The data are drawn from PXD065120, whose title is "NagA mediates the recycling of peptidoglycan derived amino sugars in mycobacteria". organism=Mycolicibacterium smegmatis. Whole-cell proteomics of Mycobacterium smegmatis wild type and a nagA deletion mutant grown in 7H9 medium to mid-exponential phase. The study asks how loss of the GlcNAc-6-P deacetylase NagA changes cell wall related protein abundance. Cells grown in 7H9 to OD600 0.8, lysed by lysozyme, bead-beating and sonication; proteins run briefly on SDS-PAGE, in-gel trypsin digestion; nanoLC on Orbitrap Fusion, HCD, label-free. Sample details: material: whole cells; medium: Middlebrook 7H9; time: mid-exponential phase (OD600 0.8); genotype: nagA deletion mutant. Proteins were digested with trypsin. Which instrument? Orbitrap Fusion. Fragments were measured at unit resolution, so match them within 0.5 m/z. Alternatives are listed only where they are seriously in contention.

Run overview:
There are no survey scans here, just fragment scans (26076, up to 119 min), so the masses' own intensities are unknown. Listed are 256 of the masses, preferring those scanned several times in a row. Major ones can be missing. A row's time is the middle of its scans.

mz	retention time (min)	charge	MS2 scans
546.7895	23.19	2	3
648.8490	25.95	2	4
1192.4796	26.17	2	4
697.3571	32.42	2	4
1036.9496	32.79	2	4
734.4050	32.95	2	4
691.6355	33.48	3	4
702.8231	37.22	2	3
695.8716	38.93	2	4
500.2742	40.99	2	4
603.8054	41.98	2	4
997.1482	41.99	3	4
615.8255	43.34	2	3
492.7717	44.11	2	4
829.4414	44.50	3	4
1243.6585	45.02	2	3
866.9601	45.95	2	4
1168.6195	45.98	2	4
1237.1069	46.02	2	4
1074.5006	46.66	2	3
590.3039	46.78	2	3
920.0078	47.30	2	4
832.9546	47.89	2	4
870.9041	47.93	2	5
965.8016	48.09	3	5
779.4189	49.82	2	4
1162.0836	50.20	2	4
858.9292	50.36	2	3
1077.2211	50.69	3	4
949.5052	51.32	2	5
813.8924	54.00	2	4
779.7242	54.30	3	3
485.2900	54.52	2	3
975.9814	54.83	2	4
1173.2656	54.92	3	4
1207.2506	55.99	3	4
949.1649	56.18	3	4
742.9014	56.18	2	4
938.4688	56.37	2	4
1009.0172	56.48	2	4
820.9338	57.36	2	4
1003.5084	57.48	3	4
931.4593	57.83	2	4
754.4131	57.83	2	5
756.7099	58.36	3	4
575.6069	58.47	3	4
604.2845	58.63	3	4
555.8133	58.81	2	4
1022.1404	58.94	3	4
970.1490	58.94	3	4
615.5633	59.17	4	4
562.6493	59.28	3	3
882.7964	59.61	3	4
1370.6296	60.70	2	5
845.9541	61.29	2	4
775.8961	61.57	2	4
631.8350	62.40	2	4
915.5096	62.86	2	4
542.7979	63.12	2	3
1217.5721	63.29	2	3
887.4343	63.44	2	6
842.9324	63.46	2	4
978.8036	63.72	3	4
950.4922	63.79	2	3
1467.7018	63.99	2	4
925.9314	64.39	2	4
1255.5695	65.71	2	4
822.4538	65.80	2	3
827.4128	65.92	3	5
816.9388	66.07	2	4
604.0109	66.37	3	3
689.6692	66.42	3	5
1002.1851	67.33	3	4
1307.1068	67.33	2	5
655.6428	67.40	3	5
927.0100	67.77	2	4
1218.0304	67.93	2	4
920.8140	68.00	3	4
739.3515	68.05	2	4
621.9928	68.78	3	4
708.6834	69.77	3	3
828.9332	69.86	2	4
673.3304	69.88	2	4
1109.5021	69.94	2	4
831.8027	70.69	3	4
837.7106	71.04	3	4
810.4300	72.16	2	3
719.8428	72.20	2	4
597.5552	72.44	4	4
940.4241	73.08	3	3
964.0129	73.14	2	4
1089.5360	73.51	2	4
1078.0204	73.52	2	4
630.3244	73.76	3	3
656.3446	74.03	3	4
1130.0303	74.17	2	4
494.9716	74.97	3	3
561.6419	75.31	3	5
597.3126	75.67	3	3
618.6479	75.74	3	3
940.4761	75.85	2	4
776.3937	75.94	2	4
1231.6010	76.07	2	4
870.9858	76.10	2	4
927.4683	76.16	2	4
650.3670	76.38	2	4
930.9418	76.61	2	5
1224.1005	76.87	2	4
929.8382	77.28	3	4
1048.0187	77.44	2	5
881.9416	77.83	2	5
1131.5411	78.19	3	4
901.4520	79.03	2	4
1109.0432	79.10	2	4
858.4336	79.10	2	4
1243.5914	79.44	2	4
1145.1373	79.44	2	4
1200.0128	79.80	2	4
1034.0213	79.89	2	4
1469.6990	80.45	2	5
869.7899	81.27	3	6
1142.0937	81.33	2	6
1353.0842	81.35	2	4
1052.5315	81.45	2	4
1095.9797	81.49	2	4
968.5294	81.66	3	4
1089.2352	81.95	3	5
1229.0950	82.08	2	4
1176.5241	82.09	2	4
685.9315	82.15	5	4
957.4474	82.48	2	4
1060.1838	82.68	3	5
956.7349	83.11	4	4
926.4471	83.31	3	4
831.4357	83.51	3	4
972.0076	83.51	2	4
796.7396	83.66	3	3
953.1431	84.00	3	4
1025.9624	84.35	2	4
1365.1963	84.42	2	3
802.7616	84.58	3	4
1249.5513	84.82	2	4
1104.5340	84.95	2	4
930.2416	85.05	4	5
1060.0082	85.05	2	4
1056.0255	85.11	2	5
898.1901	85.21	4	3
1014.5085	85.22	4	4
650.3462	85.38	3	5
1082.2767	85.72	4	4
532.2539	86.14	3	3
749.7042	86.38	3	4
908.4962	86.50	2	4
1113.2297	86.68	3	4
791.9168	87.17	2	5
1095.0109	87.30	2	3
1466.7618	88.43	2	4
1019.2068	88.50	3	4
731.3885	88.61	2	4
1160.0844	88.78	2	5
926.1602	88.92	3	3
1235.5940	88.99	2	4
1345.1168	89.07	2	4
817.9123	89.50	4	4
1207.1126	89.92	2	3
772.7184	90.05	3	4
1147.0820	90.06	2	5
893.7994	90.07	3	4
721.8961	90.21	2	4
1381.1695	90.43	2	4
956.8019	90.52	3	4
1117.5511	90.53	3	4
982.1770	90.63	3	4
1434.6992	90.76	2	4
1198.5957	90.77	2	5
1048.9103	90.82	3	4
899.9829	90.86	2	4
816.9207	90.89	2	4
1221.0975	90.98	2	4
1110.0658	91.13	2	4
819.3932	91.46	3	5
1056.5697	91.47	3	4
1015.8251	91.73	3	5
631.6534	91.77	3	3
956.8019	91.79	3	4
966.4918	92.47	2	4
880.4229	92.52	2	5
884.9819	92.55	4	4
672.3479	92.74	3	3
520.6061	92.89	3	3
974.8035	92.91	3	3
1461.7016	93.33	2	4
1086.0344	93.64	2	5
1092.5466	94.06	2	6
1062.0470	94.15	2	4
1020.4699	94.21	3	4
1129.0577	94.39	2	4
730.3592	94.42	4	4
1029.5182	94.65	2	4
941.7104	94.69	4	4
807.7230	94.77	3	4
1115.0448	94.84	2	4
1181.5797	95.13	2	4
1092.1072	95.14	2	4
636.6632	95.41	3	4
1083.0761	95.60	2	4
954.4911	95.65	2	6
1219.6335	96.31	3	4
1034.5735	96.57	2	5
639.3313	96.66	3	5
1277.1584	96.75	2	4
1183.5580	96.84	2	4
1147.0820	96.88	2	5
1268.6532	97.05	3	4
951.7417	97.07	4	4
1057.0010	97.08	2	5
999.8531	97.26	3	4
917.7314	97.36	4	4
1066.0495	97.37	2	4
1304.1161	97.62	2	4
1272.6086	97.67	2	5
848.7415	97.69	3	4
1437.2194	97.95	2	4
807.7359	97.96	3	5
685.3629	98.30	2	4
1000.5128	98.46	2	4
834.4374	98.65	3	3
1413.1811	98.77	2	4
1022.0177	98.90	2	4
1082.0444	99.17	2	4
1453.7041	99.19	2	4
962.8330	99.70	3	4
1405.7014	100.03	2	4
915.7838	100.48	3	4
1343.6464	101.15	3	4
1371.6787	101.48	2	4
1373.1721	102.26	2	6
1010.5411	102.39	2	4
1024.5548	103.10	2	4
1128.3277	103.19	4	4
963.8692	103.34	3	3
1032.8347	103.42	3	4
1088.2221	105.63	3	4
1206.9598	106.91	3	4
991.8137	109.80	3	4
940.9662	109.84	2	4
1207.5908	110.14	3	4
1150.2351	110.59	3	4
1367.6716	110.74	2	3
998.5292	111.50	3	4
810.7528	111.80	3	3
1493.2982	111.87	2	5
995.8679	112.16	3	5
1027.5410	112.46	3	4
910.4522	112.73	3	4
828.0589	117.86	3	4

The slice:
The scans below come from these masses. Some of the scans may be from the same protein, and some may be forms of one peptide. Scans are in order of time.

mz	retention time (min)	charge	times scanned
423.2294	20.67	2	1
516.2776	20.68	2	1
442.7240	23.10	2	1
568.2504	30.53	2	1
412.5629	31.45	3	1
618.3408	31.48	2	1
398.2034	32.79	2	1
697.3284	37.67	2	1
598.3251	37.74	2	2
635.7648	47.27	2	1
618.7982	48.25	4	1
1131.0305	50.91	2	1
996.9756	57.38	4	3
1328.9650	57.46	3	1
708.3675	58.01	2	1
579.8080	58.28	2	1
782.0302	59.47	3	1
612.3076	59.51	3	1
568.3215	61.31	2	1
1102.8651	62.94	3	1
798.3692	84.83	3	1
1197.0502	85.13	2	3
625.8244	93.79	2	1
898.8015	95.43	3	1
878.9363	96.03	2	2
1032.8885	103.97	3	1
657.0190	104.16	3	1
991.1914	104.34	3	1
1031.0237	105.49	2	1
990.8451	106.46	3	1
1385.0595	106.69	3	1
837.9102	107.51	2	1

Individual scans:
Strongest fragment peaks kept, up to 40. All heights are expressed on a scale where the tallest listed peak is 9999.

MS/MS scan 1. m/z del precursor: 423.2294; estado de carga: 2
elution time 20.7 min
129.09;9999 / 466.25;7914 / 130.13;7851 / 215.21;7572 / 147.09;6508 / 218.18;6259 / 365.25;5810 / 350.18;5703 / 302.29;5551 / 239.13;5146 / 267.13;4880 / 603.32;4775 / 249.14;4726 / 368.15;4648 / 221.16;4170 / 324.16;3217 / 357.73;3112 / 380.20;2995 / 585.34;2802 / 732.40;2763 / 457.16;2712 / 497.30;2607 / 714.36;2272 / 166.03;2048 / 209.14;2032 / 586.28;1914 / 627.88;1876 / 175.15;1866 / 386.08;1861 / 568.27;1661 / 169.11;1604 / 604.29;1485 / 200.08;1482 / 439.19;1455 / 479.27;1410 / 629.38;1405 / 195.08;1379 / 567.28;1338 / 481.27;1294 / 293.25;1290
Matched peaks:
129.09: y(1)-18
147.09: y(1)
200.08: y(2)-18
215.21: a(2)
218.18: y(2)
302.29: y(5)^2
350.18: b(6)^2
365.25: y(3)
380.20: b(3)
466.25: y(4)
481.27: b(4)
585.34: y(5)-18
603.32: y(5)
604.29: y(5) M+1
714.36: y(6)-18
732.40: y(6)
Match: IEHTFAK, 99%
Source protein: Pyruvate synthase (MSMEG_4646, A0R171)

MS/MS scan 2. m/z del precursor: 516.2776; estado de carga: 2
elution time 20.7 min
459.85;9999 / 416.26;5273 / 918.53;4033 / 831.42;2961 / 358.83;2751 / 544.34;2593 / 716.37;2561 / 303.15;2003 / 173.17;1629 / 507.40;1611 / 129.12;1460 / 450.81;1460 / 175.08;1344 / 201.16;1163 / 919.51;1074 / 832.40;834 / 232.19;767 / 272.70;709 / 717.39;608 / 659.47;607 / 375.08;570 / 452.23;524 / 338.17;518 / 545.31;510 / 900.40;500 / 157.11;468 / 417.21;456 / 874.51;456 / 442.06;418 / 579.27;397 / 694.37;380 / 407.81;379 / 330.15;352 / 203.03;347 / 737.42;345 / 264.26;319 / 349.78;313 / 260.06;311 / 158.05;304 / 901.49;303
Matched peaks:
157.11: y(1)-18
173.17: a(2)
175.08: y(1)
201.16: b(2)
232.19: y(2)
272.70: y(5)^2
303.15: y(3)
330.15: y(6)^2
358.83: y(7)^2
416.26: y(4)
417.21: y(4) M+1
450.81: y(9)-18^2
459.85: y(9)^2
507.40: p-18^2
544.34: y(5)
545.31: y(5) M+1
659.47: y(6)
716.37: y(7)
717.39: y(7) M+1
831.42: y(8)
832.40: y(8) M+1
900.40: y(9)-18
918.53: y(9)
919.51: y(9) M+1
Match: ISDGDKLAGR, 99%
Source protein: DNA-directed RNA polymerase subunit beta (rpoB, P60281)

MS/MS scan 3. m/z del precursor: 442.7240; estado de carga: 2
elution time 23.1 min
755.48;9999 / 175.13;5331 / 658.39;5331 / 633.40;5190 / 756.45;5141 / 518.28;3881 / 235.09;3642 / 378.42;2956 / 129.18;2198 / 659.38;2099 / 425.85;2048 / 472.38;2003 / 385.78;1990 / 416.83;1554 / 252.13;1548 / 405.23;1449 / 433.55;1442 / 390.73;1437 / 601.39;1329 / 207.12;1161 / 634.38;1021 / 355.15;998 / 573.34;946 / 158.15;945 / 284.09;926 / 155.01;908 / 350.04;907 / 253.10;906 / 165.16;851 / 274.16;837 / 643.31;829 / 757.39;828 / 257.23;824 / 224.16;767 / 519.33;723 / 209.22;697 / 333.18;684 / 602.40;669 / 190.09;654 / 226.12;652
Matched peaks:
158.15: y(1)-17
175.13: y(1)
224.16: a(2)
235.09: b(2)-17
252.13: b(2)
257.23: y(2)-17
274.16: y(2)
350.04: b(3)-17
385.78: y(6)^2
405.23: y(3)
518.28: y(4)
519.33: y(4) M+1
633.40: y(5)
634.38: y(5) M+1
Match: NHDLMVR, 99%
Source protein: Pyruvate synthase (MSMEG_4646, A0R171)

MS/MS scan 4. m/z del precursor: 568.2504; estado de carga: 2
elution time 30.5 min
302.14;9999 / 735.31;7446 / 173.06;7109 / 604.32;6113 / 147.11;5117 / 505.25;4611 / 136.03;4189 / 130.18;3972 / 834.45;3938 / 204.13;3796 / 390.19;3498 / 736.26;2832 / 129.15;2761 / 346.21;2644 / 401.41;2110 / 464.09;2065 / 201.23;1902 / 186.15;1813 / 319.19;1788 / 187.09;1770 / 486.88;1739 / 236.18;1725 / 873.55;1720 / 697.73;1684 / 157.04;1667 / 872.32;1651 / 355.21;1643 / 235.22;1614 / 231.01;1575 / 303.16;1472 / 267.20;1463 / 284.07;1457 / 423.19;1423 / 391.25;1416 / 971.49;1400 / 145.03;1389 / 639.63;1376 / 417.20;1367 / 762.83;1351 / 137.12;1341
Matched peaks:
129.15: y(1)-18
145.03: a(2)
147.11: y(1)
173.06: b(2)
186.15: y(2)-18
204.13: y(2)
284.07: b(3)-18
302.14: b(3)
319.19: y(3)
390.19: y(4)
505.25: y(5)
604.32: y(6)
735.31: y(7)
736.26: y(7) M+1
834.45: y(8)
971.49: b(10)-18
Match: DGEVMVDADGK, 99%
Source protein: DNA-directed RNA polymerase subunit beta (rpoB, P60281)

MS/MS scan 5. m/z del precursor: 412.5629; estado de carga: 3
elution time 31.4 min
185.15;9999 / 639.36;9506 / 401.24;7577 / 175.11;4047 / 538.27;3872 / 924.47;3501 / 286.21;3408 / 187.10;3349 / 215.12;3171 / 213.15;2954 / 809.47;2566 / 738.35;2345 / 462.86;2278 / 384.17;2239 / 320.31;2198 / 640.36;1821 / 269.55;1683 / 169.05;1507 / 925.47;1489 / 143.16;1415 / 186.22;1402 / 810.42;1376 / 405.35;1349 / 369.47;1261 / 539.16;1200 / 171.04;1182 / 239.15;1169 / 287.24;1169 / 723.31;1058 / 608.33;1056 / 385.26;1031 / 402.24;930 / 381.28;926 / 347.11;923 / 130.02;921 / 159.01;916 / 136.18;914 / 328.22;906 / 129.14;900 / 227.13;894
Matched peaks:
175.11: y(1)
185.15: a(2)
213.15: b(2)
320.31: y(5)^2
384.17: y(3)-17
401.24: y(3)
402.24: y(3) M+1
405.35: y(7)^2
462.86: y(8)^2
538.27: y(4)
539.16: y(4) M+1
639.36: y(5)
640.36: y(5) M+1
738.35: y(6)
809.47: y(7)
810.42: y(7) M+1
924.47: y(8)
925.47: y(8) M+1
Match: VLVDAVTHPER, 99%
Source protein: 3-hydroxybutyryl-CoA dehydrogenase (MSMEG_6791, A0R761)

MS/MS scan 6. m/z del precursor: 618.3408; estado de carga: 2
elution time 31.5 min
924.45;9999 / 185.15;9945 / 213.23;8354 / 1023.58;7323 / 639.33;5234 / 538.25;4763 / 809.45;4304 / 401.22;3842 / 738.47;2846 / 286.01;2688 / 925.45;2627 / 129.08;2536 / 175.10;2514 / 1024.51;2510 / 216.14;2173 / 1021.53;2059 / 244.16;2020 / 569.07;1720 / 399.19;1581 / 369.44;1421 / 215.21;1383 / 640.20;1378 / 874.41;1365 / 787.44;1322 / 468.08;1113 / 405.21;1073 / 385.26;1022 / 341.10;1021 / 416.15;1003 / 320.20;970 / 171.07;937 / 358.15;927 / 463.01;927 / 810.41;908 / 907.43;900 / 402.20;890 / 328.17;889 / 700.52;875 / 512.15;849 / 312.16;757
The same neutral mass as scan 5, in a different charge state and at about the same time. Shared peaks include scan 5's y(4), y(5), y(5)^2, y(6), y(7), y(7)^2, y(8) and y(8)^2.
Matched peaks:
175.10: y(1)
185.15: a(2)
213.23: b(2)
312.16: b(3)
320.20: y(5)^2
399.19: a(4)
401.22: y(3)
402.20: y(3) M+1
405.21: y(7)^2
463.01: y(8)^2
538.25: y(4)
569.07: y(10)^2
639.33: y(5)
640.20: y(5) M+1
738.47: y(6)
809.45: y(7)
810.41: y(7) M+1
907.43: y(8)-17
924.45: y(8)
925.45: y(8) M+1
1023.58: y(9)
1024.51: y(9) M+1
Match: VLVDAVTHPER, 99%
Source protein: 3-hydroxybutyryl-CoA dehydrogenase (MSMEG_6791, A0R761)

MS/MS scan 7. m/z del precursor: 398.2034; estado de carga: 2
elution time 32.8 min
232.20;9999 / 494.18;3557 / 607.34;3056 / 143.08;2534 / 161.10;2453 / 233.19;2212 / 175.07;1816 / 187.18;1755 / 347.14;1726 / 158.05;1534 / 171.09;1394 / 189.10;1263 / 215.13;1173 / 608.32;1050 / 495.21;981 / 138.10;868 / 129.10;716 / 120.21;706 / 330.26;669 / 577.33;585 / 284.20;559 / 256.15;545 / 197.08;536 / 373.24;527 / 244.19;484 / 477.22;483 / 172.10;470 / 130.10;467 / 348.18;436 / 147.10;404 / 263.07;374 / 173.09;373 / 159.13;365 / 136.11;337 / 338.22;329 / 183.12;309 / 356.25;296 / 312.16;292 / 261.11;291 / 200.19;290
Matched peaks:
120.21: imm F
158.05: y(1)-17
161.10: a(2)
171.09: b(2)-18
175.07: y(1)
189.10: b(2)
215.13: y(2)-17
232.20: y(2)
284.20: b(3)-18
347.14: y(3)
477.22: y(4)-17
494.18: y(4)
495.21: y(4) M+1
607.34: y(5)
608.32: y(5) M+1
Match: STLFDGR, 99%
Source protein: DNA-directed RNA polymerase subunit beta (rpoB, P60281)

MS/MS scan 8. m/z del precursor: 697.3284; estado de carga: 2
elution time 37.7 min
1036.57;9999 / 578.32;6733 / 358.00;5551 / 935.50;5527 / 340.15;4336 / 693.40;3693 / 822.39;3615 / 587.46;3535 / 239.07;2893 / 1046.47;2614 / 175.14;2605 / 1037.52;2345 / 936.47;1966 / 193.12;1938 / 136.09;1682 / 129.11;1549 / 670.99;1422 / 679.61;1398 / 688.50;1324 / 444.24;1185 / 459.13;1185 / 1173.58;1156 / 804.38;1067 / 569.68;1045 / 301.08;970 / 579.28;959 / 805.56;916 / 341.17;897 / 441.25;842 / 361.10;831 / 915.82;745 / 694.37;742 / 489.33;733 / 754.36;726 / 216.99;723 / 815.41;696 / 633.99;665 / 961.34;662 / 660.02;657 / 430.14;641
Matched peaks:
136.09: imm Y
175.14: y(1)
193.12: a(2)
340.15: b(3)-18
358.00: b(3)
361.10: y(3)
441.25: b(4)-18
459.13: b(4)
578.32: y(10)-18^2
579.28: y(5)
587.46: y(10)^2
660.02: y(11)-18^2
688.50: p-18^2
693.40: y(6)
694.37: y(6) M+1
804.38: y(7)-18
815.41: b(7)
822.39: y(7)
935.50: y(8)
936.47: y(8) M+1
1036.57: y(9)
1037.52: y(9) M+1
1173.58: y(10)
Match: GYHTLENAFGER, 99%
Source protein: 3-hydroxybutyryl-CoA dehydrogenase (MSMEG_6791, A0R761)

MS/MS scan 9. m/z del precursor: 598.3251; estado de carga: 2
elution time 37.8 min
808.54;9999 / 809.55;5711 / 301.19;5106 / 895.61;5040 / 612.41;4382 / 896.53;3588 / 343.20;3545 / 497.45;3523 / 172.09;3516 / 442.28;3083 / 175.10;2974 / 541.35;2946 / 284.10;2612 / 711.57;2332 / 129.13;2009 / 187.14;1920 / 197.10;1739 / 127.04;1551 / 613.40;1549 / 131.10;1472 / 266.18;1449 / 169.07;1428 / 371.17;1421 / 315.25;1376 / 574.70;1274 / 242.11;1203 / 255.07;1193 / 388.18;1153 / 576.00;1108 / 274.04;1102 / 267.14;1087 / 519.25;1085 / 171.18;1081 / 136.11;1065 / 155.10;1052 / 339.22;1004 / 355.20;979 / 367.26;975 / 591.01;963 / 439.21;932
Matched peaks:
155.10: b(2)-17
172.09: b(2)
175.10: y(1)
255.07: y(2)-17
284.10: b(3)-17
301.19: b(3)
343.20: y(3)
371.17: b(4)-17
388.18: b(4)
442.28: y(4)
541.35: y(5)
612.41: y(6)
613.40: y(6) M+1
711.57: y(7)
808.54: y(8)
809.55: y(8) M+1
895.61: y(9)
896.53: y(9) M+1
Match: NGESPVAVVAPR, 99%
Source protein: Pyruvate synthase (MSMEG_4646, A0R171)

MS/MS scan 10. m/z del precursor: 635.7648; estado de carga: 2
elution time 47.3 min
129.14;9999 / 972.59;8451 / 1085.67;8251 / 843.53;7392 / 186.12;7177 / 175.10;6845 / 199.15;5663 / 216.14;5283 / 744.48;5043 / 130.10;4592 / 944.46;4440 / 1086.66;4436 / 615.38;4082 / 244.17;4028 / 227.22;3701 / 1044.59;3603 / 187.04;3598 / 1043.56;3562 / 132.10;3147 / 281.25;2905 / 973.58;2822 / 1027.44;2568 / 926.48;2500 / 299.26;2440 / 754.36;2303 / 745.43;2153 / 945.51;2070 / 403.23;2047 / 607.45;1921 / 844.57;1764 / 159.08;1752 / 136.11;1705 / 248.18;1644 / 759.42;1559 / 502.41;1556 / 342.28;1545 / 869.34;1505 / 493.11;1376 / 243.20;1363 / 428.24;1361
Matched peaks:
129.14: y(1)-18
159.08: imm W
216.14: a(2)
244.17: b(2)
248.18: y(2)
607.45: y(5) or y(10)^2
754.36: y(6)
869.34: y(7)
926.48: y(8)
1027.44: y(9)
Match: GWTGDFDDETK, 90%
Source protein: 3-hydroxybutyryl-CoA dehydrogenase (MSMEG_6791, A0R761)

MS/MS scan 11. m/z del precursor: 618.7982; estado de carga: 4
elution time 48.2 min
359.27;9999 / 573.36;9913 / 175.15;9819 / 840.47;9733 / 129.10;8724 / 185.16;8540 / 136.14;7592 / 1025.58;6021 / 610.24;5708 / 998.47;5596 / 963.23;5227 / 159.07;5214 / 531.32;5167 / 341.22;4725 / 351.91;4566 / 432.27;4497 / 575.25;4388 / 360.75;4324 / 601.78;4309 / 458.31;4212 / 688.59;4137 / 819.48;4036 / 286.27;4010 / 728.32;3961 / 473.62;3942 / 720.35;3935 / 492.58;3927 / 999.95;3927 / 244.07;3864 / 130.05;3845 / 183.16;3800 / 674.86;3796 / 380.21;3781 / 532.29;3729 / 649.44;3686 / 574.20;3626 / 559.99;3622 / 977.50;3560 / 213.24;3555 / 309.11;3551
Matched peaks:
129.10: b(2)^2
136.14: imm Y
175.15: y(1)
286.27: a(3)
359.27: y(3)
458.31: y(4)
573.36: y(5)
574.20: y(5) M+1
688.59: b(13)^2
720.35: y(6)
998.47: y(8)
Match: KKGGEVEFVSADQVDYM(ox)DVSPR, 99%
Source protein: DNA-directed RNA polymerase subunit beta (rpoB, P60281)

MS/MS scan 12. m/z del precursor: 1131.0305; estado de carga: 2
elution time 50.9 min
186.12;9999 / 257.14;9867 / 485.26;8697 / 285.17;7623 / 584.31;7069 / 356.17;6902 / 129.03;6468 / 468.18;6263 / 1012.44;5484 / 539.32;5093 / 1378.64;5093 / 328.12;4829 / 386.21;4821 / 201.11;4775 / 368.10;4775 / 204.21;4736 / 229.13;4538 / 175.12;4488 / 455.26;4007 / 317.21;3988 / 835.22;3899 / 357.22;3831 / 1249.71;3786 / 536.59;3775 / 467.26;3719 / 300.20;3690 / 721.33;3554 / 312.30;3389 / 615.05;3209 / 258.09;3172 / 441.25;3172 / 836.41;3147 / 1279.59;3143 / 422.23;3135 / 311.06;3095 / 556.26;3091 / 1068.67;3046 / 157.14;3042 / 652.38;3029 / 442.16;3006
Matched peaks:
129.03: y(1)-18
186.12: y(2)-18
201.11: a(2)
204.21: y(2)
229.13: b(2)
300.20: b(3)
317.21: y(3)
467.26: b(5)-18
468.18: b(5)-17
485.26: b(5)
584.31: b(6)
721.33: y(7)
1378.64: y(13)
Match: VEAGQVIADGPC(cam)TQNGEM(ox)ALGK, 90%
Source protein: DNA-directed RNA polymerase subunit beta (rpoB, P60281)

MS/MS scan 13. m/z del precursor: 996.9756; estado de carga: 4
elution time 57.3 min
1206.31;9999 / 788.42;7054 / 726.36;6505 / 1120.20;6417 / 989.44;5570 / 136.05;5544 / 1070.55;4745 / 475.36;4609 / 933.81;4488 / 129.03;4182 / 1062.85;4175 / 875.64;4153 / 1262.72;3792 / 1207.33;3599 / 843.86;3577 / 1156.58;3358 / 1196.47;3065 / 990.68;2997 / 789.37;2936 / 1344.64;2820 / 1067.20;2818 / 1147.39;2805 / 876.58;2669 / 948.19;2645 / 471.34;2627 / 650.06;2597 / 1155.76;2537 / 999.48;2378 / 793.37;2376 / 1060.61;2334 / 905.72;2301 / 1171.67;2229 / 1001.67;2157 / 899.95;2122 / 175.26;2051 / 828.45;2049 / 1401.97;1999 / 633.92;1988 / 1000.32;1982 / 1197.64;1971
Matched peaks:
136.05: imm Y
175.26: y(1)
471.34: b(4)
475.36: y(4)
650.06: b(12)^2
726.36: b(7)
788.42: y(7)
789.37: y(7) M+1
843.86: b(22)^3
875.64: y(8)
876.58: y(8) M+1
989.44: y(9)
1060.61: y(10) or b(19)^2
1062.85: y(19)^2
1070.55: b(10)
1120.20: y(20)^2
1147.39: y(31)-18^3 or y(21)-17^2
1155.76: y(21)^2
1196.47: b(21)^2
1206.31: y(22)^2
1262.72: y(23)^2
1401.97: y(25)^2
Match: KVENGVVTDQIDYLTADEEDRHVVAQANSPTDENGR, 99%
Source protein: DNA-directed RNA polymerase subunit beta (rpoB, P60281)

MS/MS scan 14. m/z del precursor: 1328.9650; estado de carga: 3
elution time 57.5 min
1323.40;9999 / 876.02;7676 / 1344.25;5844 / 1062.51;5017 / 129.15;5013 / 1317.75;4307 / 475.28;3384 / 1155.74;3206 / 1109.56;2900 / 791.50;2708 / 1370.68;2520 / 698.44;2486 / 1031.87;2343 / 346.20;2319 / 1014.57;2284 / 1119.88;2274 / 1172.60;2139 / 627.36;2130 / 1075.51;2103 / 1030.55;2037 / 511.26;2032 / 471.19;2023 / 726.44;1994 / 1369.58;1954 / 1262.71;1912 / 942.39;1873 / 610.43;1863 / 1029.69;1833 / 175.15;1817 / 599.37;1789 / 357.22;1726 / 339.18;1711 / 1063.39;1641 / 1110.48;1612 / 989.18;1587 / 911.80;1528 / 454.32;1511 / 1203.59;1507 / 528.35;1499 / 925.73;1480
The same neutral mass as scan 13, at another charge and at about the same time. Recurring here: scan 13's b(4), b(7), y(1), y(4), y(19)^2, y(20)^2, y(21)^2 and y(23)^2.
Matched peaks:
175.15: y(1)
339.18: b(3)-18
346.20: y(3)
357.22: b(3)
454.32: b(4)-17
471.19: b(4)
475.28: y(4)
511.26: b(5)-17
528.35: b(5)
599.37: a(6)
610.43: b(6)-17
627.36: b(6)
698.44: a(7)
726.44: b(7)
876.02: y(16)^2
942.39: b(9)
989.18: y(18)-18^2
1062.51: y(19)^2
1119.88: y(20)^2
1155.74: y(21)^2
1172.60: y(32)^3
1262.71: y(23)^2
1344.25: y(24)^2
Match: KVENGVVTDQIDYLTADEEDRHVVAQANSPTDENGR, 90%
Source protein: DNA-directed RNA polymerase subunit beta (rpoB, P60281)

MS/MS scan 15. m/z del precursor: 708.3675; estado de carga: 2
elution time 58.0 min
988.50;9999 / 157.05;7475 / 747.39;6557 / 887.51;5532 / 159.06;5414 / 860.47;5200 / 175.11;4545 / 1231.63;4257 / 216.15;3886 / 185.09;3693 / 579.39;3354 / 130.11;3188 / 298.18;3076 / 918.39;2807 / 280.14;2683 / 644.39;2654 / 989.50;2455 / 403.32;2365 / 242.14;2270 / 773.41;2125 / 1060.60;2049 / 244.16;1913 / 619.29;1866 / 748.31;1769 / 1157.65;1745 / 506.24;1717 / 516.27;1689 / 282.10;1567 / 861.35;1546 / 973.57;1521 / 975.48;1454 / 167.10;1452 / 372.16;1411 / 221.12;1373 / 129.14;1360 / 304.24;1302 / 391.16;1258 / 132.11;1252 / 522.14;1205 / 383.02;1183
Matched peaks:
157.05: a(2)
159.06: imm W
167.10: b(2)-18
175.11: y(1)
185.09: b(2)
242.14: b(3)
304.24: y(2)
403.32: y(3)
516.27: y(4)
644.39: y(5)
773.41: y(6)
887.51: y(7)
988.50: y(8)
989.50: y(8) M+1
1157.65: y(9)-17
1231.63: y(10)
Match: ALGWTNEQIVER, 99%
Source protein: DNA-directed RNA polymerase subunit beta (rpoB, P60281)

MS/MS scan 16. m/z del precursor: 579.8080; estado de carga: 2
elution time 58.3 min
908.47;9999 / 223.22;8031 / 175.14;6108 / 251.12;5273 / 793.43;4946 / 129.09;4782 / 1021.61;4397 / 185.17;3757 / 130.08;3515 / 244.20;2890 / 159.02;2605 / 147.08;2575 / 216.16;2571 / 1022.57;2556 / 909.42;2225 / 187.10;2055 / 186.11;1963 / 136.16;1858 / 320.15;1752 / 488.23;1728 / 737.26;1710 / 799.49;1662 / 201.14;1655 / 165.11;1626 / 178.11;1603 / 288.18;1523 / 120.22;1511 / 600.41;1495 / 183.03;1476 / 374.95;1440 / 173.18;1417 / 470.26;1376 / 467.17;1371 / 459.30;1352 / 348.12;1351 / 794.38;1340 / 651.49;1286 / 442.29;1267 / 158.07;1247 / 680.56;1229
Matched peaks:
120.22: imm F
158.07: y(1)-17
175.14: y(1)
223.22: a(2)
251.12: b(2)
348.12: b(3)-18
793.43: y(6)
794.38: y(6) M+1
908.47: y(7)
909.42: y(7) M+1
1021.61: y(8)
1022.57: y(8) M+1
Match: HLDMQFLVR, 99%
Source protein: NUDIX hydrolase (MSMEI_1785, I7FYV7)

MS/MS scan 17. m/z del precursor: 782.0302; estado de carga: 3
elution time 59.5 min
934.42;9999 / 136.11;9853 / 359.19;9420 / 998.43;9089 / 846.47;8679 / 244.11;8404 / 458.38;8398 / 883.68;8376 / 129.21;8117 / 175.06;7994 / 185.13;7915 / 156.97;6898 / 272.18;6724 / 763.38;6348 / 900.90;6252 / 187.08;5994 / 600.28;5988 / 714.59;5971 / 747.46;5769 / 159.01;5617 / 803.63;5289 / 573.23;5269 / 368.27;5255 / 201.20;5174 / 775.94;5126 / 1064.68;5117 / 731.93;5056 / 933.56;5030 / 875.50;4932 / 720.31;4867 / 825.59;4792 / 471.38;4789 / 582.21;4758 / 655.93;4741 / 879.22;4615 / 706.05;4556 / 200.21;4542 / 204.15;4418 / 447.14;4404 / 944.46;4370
Relative to scan 11, this peptide measures about 128.09 Da lighter. Shared peaks include scan 11's y(1), y(3), y(4), y(5), y(6) and y(8).
Matched peaks:
136.11: imm Y
175.06: y(1)
272.18: y(2)
359.19: y(3)
458.38: y(4)
471.38: b(5)
573.23: y(5)
600.28: b(6)
720.31: y(6)
747.46: b(7)
846.47: b(8)
933.56: b(9)
998.43: y(8)
Match: KGGEVEFVSADQVDYM(ox)DVSPR, 99%
Source protein: DNA-directed RNA polymerase subunit beta (rpoB, P60281)

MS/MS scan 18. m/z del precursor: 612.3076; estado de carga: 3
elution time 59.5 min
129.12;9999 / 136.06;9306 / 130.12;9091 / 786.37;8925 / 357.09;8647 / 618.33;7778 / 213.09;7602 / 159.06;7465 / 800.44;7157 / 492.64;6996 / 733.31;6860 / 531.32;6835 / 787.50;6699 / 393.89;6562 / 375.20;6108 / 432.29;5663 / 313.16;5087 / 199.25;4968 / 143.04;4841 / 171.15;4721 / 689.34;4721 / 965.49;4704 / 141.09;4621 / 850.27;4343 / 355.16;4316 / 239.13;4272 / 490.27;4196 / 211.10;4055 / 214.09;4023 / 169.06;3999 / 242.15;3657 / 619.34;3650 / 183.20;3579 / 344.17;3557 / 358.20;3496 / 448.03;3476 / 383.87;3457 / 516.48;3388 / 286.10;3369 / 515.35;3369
Matched peaks:
159.06: imm W
199.25: a(2)
375.20: y(3)
383.87: b(6)^2
490.27: y(4)
618.33: y(5)
619.34: y(5) M+1
689.34: y(6)
786.37: y(7)
Match: LLTHWDAPDPAQDSLR, 90%
Source protein: NUDIX hydrolase (MSMEI_1785, I7FYV7)

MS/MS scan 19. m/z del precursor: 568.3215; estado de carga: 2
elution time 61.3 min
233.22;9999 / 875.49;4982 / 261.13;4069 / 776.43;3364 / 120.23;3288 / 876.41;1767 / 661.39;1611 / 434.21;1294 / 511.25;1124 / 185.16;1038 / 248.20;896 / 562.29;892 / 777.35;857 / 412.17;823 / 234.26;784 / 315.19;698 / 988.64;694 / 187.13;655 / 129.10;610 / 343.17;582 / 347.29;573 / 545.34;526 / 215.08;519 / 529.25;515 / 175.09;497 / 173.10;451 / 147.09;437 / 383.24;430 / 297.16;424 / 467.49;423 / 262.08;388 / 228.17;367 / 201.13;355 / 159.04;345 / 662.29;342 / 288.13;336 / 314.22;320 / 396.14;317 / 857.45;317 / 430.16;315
Matched peaks:
129.10: y(1)-18
147.09: y(1)
233.22: a(2)
248.20: y(2)
261.13: b(2)
343.17: b(3)-17
347.29: y(3)
434.21: y(4)
545.34: y(5)-17
562.29: y(5)
661.39: y(6)
662.29: y(6) M+1
776.43: y(7)
777.35: y(7) M+1
857.45: y(8)-18
875.49: y(8)
876.41: y(8) M+1
988.64: y(9)
Match: FLVDVQSVTK, 99%
Source protein: Pyruvate synthase (MSMEG_4646, A0R171)

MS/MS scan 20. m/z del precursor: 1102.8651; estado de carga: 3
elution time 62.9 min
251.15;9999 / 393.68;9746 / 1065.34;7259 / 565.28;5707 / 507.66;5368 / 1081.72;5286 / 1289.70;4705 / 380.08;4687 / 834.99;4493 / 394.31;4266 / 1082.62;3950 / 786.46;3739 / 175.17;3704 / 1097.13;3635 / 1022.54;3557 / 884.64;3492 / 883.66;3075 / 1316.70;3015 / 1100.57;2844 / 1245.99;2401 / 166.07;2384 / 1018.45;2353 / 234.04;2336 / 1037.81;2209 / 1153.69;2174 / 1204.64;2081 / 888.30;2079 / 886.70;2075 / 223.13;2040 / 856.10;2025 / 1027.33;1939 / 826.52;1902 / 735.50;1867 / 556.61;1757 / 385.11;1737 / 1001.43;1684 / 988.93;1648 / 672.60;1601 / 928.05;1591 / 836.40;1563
Matched peaks:
166.07: y(2)^2
175.17: y(1)
223.13: a(2) or y(3)^2
251.15: b(2)
380.08: b(3)
393.68: y(6)^2
565.28: b(5)
672.60: y(11)^2
786.46: y(6)
834.99: y(14)^2
884.64: y(15)^2
1001.43: b(9)
1027.33: y(18)^2
1065.34: y(29)^3
1097.13: p-18^3
1100.57: b(10)
1153.69: y(21)^2
Match: LHEGQTSM(ox)TVPGGVEVPVEVDDIDHFGNRR, 90%
Source protein: DNA-directed RNA polymerase subunit beta (rpoB, P60281)

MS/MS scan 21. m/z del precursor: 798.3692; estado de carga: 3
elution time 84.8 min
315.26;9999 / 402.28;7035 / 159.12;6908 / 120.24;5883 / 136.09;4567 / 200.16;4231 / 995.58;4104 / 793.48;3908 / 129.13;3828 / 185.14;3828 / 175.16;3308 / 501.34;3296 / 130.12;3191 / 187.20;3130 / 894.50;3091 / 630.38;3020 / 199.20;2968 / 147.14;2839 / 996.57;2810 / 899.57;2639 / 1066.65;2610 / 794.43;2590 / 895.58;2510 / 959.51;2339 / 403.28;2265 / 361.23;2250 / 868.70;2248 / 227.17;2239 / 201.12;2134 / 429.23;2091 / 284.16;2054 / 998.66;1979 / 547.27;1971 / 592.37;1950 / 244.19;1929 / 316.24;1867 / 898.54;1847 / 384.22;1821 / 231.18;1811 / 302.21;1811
Matched peaks:
120.24: imm F
129.13: b(2)
136.09: imm Y
147.14: y(1)
159.12: imm W
200.16: y(2)-18
315.26: y(3)
384.22: y(4)-18
402.28: y(4)
403.28: y(4) M+1
429.23: b(4)
501.34: y(5)
592.37: b(5)
630.38: y(6)
793.48: y(7)
794.43: y(7) M+1
894.50: y(8)
995.58: y(9)
1066.65: y(10)
Match: AGWNYGETTEAFATTYEVSPAK, 99%
Source protein: Pyruvate synthase (MSMEG_4646, A0R171)

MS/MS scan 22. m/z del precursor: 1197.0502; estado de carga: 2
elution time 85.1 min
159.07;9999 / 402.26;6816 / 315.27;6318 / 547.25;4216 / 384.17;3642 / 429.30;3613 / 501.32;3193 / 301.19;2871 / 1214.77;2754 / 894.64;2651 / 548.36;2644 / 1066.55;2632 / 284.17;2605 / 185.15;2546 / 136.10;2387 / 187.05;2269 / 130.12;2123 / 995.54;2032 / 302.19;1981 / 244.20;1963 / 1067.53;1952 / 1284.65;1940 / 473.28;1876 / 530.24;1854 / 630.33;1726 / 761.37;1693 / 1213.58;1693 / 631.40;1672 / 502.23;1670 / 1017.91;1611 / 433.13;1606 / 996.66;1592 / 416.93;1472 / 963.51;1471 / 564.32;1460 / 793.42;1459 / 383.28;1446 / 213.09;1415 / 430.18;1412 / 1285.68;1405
Same neutral mass as scan 21, in a different charge state and at about the same time. The peaks in common include that scan's y(3), y(4), y(5), y(6), y(7), y(8), y(9) and y(10).
Matched peaks:
130.12: y(1)-17
136.10: imm Y
159.07: imm W
315.27: y(3)
402.26: y(4)
429.30: b(4)
430.18: b(4) M+1
501.32: y(5)
564.32: a(5)
630.33: y(6)
761.37: b(7)-17
793.42: y(7)
894.64: y(8)
963.51: b(9)-17
995.54: y(9)
996.66: y(9) M+1
1066.55: y(10)
1067.53: y(10) M+1
1213.58: y(11)
1284.65: y(12)
1285.68: y(12) M+1
Match: AGWNYGETTEAFATTYEVSPAK, 99%
Source protein: Pyruvate synthase (MSMEG_4646, A0R171)

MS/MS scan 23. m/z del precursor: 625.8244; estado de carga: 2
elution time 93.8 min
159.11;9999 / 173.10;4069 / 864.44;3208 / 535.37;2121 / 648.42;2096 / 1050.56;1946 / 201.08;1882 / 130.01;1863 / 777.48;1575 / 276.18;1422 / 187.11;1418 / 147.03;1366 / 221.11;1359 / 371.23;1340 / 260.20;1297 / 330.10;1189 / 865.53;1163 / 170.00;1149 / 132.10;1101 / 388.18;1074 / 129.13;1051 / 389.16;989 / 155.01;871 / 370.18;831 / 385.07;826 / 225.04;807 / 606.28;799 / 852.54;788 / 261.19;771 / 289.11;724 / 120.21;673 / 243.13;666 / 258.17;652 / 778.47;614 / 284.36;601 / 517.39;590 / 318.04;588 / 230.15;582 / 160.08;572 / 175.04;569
Matched peaks:
120.21: imm F
129.13: y(1)-18
130.01: y(1)-17
147.03: y(1)
159.11: imm W
173.10: a(2)
201.08: b(2)
243.13: y(2)-17
260.20: y(2)
370.18: y(3)-18 or b(3)-17
371.23: y(3)-17
388.18: y(3)
535.37: y(4)
648.42: y(5)
777.48: y(6)
778.47: y(6) M+1
864.44: y(7)
865.53: y(7) M+1
1050.56: y(8)
Match: AEWSELFQLK, 99%
Source protein: Short-chain dehydrogenase/reductase SDR (MSMEI_4026, I7GCW9)

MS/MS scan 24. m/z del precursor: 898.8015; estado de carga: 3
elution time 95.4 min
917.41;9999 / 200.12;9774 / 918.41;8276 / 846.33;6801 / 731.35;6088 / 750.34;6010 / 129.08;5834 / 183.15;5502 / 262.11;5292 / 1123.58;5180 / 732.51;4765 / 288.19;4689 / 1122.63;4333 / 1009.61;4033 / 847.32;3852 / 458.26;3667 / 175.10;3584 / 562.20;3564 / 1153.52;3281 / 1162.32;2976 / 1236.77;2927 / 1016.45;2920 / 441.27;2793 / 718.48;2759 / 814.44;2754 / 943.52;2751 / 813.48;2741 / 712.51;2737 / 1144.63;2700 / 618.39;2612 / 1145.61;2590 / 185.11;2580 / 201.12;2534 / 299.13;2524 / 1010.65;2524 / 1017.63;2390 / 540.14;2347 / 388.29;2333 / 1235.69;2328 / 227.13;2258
Matched peaks:
175.10: y(1)
185.11: b(2)
288.19: b(5)^2
441.27: y(3)-17
458.26: y(3)
618.39: b(11)^2
712.51: b(6)
718.48: b(13)^2
731.35: y(6)
813.48: b(7)
846.33: y(7)
847.32: y(7) M+1
917.41: y(8)
1009.61: b(9)
1010.65: b(9) M+1
1016.45: y(9)
1017.63: y(9) M+1
1122.63: b(10)
1144.63: y(11)
1235.69: b(11)
Match: IAINYHTPVIILSDGAVAN(deam)GSEPWR, 95%
Source protein: Pyruvate synthase (MSMEG_4646, A0R171)

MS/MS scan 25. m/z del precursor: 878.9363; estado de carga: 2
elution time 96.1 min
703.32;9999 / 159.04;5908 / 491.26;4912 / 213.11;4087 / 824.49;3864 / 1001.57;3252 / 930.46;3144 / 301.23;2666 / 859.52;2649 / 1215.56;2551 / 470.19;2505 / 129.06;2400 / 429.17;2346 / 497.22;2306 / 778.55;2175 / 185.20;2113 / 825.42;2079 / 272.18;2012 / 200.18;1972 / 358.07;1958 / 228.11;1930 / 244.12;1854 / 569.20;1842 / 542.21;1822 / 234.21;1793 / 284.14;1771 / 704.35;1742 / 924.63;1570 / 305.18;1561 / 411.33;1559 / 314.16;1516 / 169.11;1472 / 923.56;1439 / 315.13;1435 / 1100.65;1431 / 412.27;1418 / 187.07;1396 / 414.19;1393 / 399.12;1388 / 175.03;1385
Matched peaks:
129.06: b(2)
159.04: imm W
234.21: y(2)
305.18: y(3)
315.13: b(3)
429.17: b(4)
491.26: y(4)
542.21: b(5)
703.32: y(6)
704.35: y(6) M+1
859.52: y(8)
930.46: y(9)
1001.57: y(10)
1100.65: y(11)
1215.56: y(12)
Match: AGWNIDVAAGVPDWASK, 99%
Source protein: DNA-directed RNA polymerase subunit beta (rpoB, P60281)

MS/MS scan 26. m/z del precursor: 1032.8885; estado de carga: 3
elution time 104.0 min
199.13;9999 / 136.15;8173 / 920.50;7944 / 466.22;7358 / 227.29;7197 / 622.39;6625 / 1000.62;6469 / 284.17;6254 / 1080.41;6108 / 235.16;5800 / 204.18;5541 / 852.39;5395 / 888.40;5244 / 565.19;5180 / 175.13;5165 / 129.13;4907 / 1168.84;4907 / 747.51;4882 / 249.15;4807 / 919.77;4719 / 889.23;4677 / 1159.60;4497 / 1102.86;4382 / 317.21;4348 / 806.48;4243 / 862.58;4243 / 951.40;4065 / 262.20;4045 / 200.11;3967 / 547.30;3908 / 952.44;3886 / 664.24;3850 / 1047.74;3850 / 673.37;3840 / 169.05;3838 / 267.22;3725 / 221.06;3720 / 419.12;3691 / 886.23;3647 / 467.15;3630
Matched peaks:
136.15: imm Y
175.13: y(1)
199.13: a(2)
227.29: b(2)
284.17: b(3)
1047.74: y(22)^2
Match: LLGYESVIQAALPHISAGGGIVNVSGIASM(ox)R, 50%; alternatively another sequence or form, 50%
Source protein: Short-chain dehydrogenase/reductase SDR (MSMEI_4026, I7GCW9), if the peptide is right

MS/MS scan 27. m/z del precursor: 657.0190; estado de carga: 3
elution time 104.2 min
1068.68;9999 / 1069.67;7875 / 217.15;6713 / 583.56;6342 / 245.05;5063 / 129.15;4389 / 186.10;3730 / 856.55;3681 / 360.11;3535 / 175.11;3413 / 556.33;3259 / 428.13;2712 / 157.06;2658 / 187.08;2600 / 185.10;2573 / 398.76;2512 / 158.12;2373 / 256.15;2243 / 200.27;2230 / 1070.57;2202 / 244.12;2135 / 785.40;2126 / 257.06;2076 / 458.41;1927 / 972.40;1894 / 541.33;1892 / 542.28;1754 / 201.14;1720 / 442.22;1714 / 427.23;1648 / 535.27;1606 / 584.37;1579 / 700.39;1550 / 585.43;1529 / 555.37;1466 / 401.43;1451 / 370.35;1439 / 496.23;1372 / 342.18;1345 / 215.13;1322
Matched peaks:
157.06: y(1)-18 or b(4)^2
175.11: y(1)
200.27: b(3)
342.18: y(3)-17
428.13: b(5)
583.56: b(13)^2
785.40: y(7)-18
Match: AAGLDGLALGVDISEPMLAR, 60%; alternatively another sequence or form, 40%
Source protein: Methyltransferase type 11 (MSMEI_0095, I7FVJ1), if the peptide is right

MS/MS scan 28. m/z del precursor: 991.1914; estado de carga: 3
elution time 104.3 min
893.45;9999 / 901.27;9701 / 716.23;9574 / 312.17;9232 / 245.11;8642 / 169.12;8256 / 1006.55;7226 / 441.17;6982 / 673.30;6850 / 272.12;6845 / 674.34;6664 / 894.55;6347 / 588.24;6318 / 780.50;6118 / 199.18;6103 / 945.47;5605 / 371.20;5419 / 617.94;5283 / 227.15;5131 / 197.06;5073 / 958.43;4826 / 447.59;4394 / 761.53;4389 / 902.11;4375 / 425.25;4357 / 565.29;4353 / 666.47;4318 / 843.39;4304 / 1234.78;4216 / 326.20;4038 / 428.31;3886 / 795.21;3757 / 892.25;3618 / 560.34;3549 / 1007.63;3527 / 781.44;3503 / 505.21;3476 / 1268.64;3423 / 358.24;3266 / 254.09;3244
Matched peaks:
199.18: a(2)
227.15: b(2)
254.09: y(2)-18
272.12: y(2)
371.20: y(3)
428.31: y(4)
560.34: y(10)^2
565.29: y(5)
617.94: y(11)^2
666.47: y(6)
716.23: y(13)^2
780.50: y(7)
781.44: y(7) M+1
795.21: y(15)^2
893.45: y(8)
894.55: y(8) M+1
901.27: y(17)^2
1006.55: y(9)
1007.63: y(9) M+1
1234.78: y(11)
1268.64: b(11)
Match: ILPVEDM(ox)PFLPDGTPVDIILNTHGVPR, 99%
Source protein: DNA-directed RNA polymerase subunit beta (rpoB, P60281)

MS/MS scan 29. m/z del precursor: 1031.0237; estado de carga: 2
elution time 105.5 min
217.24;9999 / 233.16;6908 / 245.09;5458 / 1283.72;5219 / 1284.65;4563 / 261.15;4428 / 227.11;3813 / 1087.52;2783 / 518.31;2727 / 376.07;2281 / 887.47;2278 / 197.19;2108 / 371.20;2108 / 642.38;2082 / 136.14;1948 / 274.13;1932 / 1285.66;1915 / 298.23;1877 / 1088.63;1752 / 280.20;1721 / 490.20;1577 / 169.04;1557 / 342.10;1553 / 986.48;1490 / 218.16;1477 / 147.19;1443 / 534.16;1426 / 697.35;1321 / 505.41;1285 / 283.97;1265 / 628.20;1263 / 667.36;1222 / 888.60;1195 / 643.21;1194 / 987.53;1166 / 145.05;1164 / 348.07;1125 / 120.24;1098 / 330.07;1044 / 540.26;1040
Matched peaks:
120.24: imm F
136.14: imm Y
145.05: b(2)
147.19: y(1)
274.13: b(3)
371.20: b(4)
490.20: a(5)
518.31: b(5) or y(4)-18
642.38: y(11)^2
667.36: y(5)
887.47: y(7)
888.60: y(7) M+1
986.48: y(8)
1087.52: y(9)
1088.63: y(9) M+1
1283.72: y(11)
1284.65: y(11) M+1
Match: SGEPFPYPVTVGYMYILK, 99%
Source protein: DNA-directed RNA polymerase subunit beta (rpoB, P60281)

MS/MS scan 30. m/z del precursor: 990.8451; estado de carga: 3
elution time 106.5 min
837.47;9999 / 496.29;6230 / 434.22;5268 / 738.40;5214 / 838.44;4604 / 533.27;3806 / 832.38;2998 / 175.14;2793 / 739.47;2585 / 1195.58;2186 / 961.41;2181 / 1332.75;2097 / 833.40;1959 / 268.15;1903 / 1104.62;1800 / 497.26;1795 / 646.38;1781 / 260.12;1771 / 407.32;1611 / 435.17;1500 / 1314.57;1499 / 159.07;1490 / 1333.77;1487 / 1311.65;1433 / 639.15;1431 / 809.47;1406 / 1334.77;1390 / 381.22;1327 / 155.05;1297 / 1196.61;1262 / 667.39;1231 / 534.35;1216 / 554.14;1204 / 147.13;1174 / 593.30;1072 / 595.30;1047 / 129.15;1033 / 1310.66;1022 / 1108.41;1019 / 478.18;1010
Matched peaks:
159.07: imm W
175.14: y(1)
381.22: b(3)-18
434.22: y(4)
435.17: y(4) M+1
478.18: b(4)-18
496.29: b(4)
497.26: b(4) M+1
533.27: y(5)
534.35: y(5) M+1
646.38: y(6)
738.40: b(6)
739.47: b(6) M+1
809.47: a(7)
832.38: y(7)
833.40: y(7) M+1
837.47: b(7)
838.44: b(7) M+1
961.41: y(8)
1104.62: b(10)
1195.58: y(10)
1196.61: y(10) M+1
1310.66: y(11)
1332.75: b(12)
1333.77: b(12) M+1
Match: LREPLEVPGLLDVQTDSFEWLVGSDR, 99%
Source protein: DNA-directed RNA polymerase subunit beta (rpoB, P60281)

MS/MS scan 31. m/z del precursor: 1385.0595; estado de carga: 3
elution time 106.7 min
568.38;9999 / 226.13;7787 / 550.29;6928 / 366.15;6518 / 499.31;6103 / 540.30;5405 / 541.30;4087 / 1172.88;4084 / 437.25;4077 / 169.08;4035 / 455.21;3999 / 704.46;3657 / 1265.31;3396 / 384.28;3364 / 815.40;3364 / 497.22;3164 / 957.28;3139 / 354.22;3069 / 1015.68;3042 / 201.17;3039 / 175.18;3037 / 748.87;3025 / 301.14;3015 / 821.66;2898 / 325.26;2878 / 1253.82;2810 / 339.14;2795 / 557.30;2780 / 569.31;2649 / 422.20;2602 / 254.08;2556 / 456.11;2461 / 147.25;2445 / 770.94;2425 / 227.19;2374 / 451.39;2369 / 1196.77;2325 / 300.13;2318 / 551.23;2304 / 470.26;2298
Matched peaks:
147.25: y(1)
169.08: b(2)
354.22: b(4)
384.28: y(4)-18
437.25: b(5)-18
455.21: b(5)
499.31: y(5)
550.29: b(6)-18
568.38: b(6)
569.31: b(6) M+1
815.40: y(8)
1265.31: y(24)^2
Match: APQGTLPGVSSFQIQIADYDILTAGDRPDVLVAMNPAALK, 90%
Source protein: Pyruvate synthase (MSMEG_4646, A0R171)

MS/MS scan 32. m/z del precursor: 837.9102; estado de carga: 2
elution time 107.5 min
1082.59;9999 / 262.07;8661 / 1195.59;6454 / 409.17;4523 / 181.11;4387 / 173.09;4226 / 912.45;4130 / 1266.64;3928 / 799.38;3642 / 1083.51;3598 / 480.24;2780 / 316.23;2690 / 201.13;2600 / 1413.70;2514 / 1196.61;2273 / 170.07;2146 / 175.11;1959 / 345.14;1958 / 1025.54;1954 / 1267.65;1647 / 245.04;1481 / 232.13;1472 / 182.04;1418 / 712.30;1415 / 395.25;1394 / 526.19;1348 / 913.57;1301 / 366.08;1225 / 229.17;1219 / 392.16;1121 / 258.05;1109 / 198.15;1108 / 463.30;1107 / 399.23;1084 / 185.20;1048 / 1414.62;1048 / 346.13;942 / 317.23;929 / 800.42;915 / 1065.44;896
Matched peaks:
175.11: y(1)
232.13: y(2)
245.04: b(2)-17
262.07: b(2)
392.16: b(3)-17
395.25: y(3)
409.17: b(3)
463.30: b(4)-17
480.24: b(4)
526.19: y(4)
712.30: y(5)
799.38: y(6)
800.42: y(6) M+1
912.45: y(7)
913.57: y(7) M+1
1025.54: y(8)
1065.44: y(9)-17
1082.59: y(9)
1083.51: y(9) M+1
1195.59: y(10)
1196.61: y(10) M+1
1266.64: y(11)
1267.65: y(11) M+1
1413.70: y(12)
1414.62: y(12) M+1
Match: NM(ox)FALGLLSWMYGR, 99%
Source protein: Pyruvate synthase (MSMEG_4646, A0R171)

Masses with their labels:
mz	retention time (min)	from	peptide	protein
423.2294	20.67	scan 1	IEHTFAK	Pyruvate synthase (A0R171)
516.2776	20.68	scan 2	ISDGDKLAGR	rpoB
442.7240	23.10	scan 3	NHDLMVR	Pyruvate synthase (A0R171)
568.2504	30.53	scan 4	DGEVMVDADGK	rpoB
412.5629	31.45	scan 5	VLVDAVTHPER	3-hydroxybutyryl-CoA dehydrogenase (A0R761)
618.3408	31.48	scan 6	VLVDAVTHPER	3-hydroxybutyryl-CoA dehydrogenase (A0R761)
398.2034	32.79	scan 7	STLFDGR	rpoB
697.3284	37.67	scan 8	GYHTLENAFGER	3-hydroxybutyryl-CoA dehydrogenase (A0R761)
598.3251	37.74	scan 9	NGESPVAVVAPR	Pyruvate synthase (A0R171)
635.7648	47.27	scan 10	GWTGDFDDETK	3-hydroxybutyryl-CoA dehydrogenase (A0R761)
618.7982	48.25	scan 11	KKGGEVEFVSADQVDYM(ox)DVSPR	rpoB
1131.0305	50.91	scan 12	VEAGQVIADGPC(cam)TQNGEM(ox)ALGK	rpoB
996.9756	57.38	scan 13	KVENGVVTDQIDYLTADEEDRHVVAQANSPTDENGR	rpoB
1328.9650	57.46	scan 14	KVENGVVTDQIDYLTADEEDRHVVAQANSPTDENGR	rpoB
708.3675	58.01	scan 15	ALGWTNEQIVER	rpoB
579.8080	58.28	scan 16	HLDMQFLVR	NUDIX hydrolase (I7FYV7)
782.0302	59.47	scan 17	KGGEVEFVSADQVDYM(ox)DVSPR	rpoB
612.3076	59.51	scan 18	LLTHWDAPDPAQDSLR	NUDIX hydrolase (I7FYV7)
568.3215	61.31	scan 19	FLVDVQSVTK	Pyruvate synthase (A0R171)
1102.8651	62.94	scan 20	LHEGQTSM(ox)TVPGGVEVPVEVDDIDHFGNRR	rpoB
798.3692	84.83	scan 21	AGWNYGETTEAFATTYEVSPAK	Pyruvate synthase (A0R171)
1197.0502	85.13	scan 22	AGWNYGETTEAFATTYEVSPAK	Pyruvate synthase (A0R171)
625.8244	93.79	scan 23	AEWSELFQLK	Short-chain dehydrogenase/reductase SDR (I7GCW9)
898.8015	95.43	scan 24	IAINYHTPVIILSDGAVAN(deam)GSEPWR	Pyruvate synthase (A0R171)
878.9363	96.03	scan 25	AGWNIDVAAGVPDWASK	rpoB
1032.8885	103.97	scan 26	LLGYESVIQAALPHISAGGGIVNVSGIASM(ox)R (only a guess)	Short-chain dehydrogenase/reductase SDR (I7GCW9), if the peptide is right
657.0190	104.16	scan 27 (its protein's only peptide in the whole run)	AAGLDGLALGVDISEPMLAR (uncertain)	Methyltransferase type 11 (I7FVJ1), if the peptide is right (rests on one peptide)
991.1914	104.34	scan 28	ILPVEDM(ox)PFLPDGTPVDIILNTHGVPR	rpoB
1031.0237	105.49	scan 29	SGEPFPYPVTVGYMYILK	rpoB
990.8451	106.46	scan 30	LREPLEVPGLLDVQTDSFEWLVGSDR	rpoB
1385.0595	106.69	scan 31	APQGTLPGVSSFQIQIADYDILTAGDRPDVLVAMNPAALK	Pyruvate synthase (A0R171)
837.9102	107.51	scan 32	NM(ox)FALGLLSWMYGR	Pyruvate synthase (A0R171)

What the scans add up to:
- Scans 1, 3, 9, 19, 21, 22, 24, 31 and 32: 8 peptides of Pyruvate synthase (MSMEG_4646, A0R171). These scans cover residues 61-100, 172-185, 214-235, 372-383, 398-422, 432-438, 487-493 and 587-596 of its 651 residues.
- Scans 2, 4, 7, 11, 12, 13, 14, 15, 17, 20, 25, 28, 29 and 30: 13 peptides of DNA-directed RNA polymerase subunit beta (rpoB, P60281). These scans cover residues 35-60, 231-242, 339-368, 509-544, 554-575, 687-708, 870-879, 889-915, 933-949 and 988-1023 of its 1169 residues.
- Scans 5, 6, 8 and 10: 3 peptides of 3-hydroxybutyryl-CoA dehydrogenase (MSMEG_6791, A0R761). These scans cover residues 127-137, 248-259 and 282-292 of its 320 residues.
- Scans 16 and 18: 2 peptides of NUDIX hydrolase (MSMEI_1785, I7FYV7). These scans cover residues 10-25 and 128-136 of its 182 residues.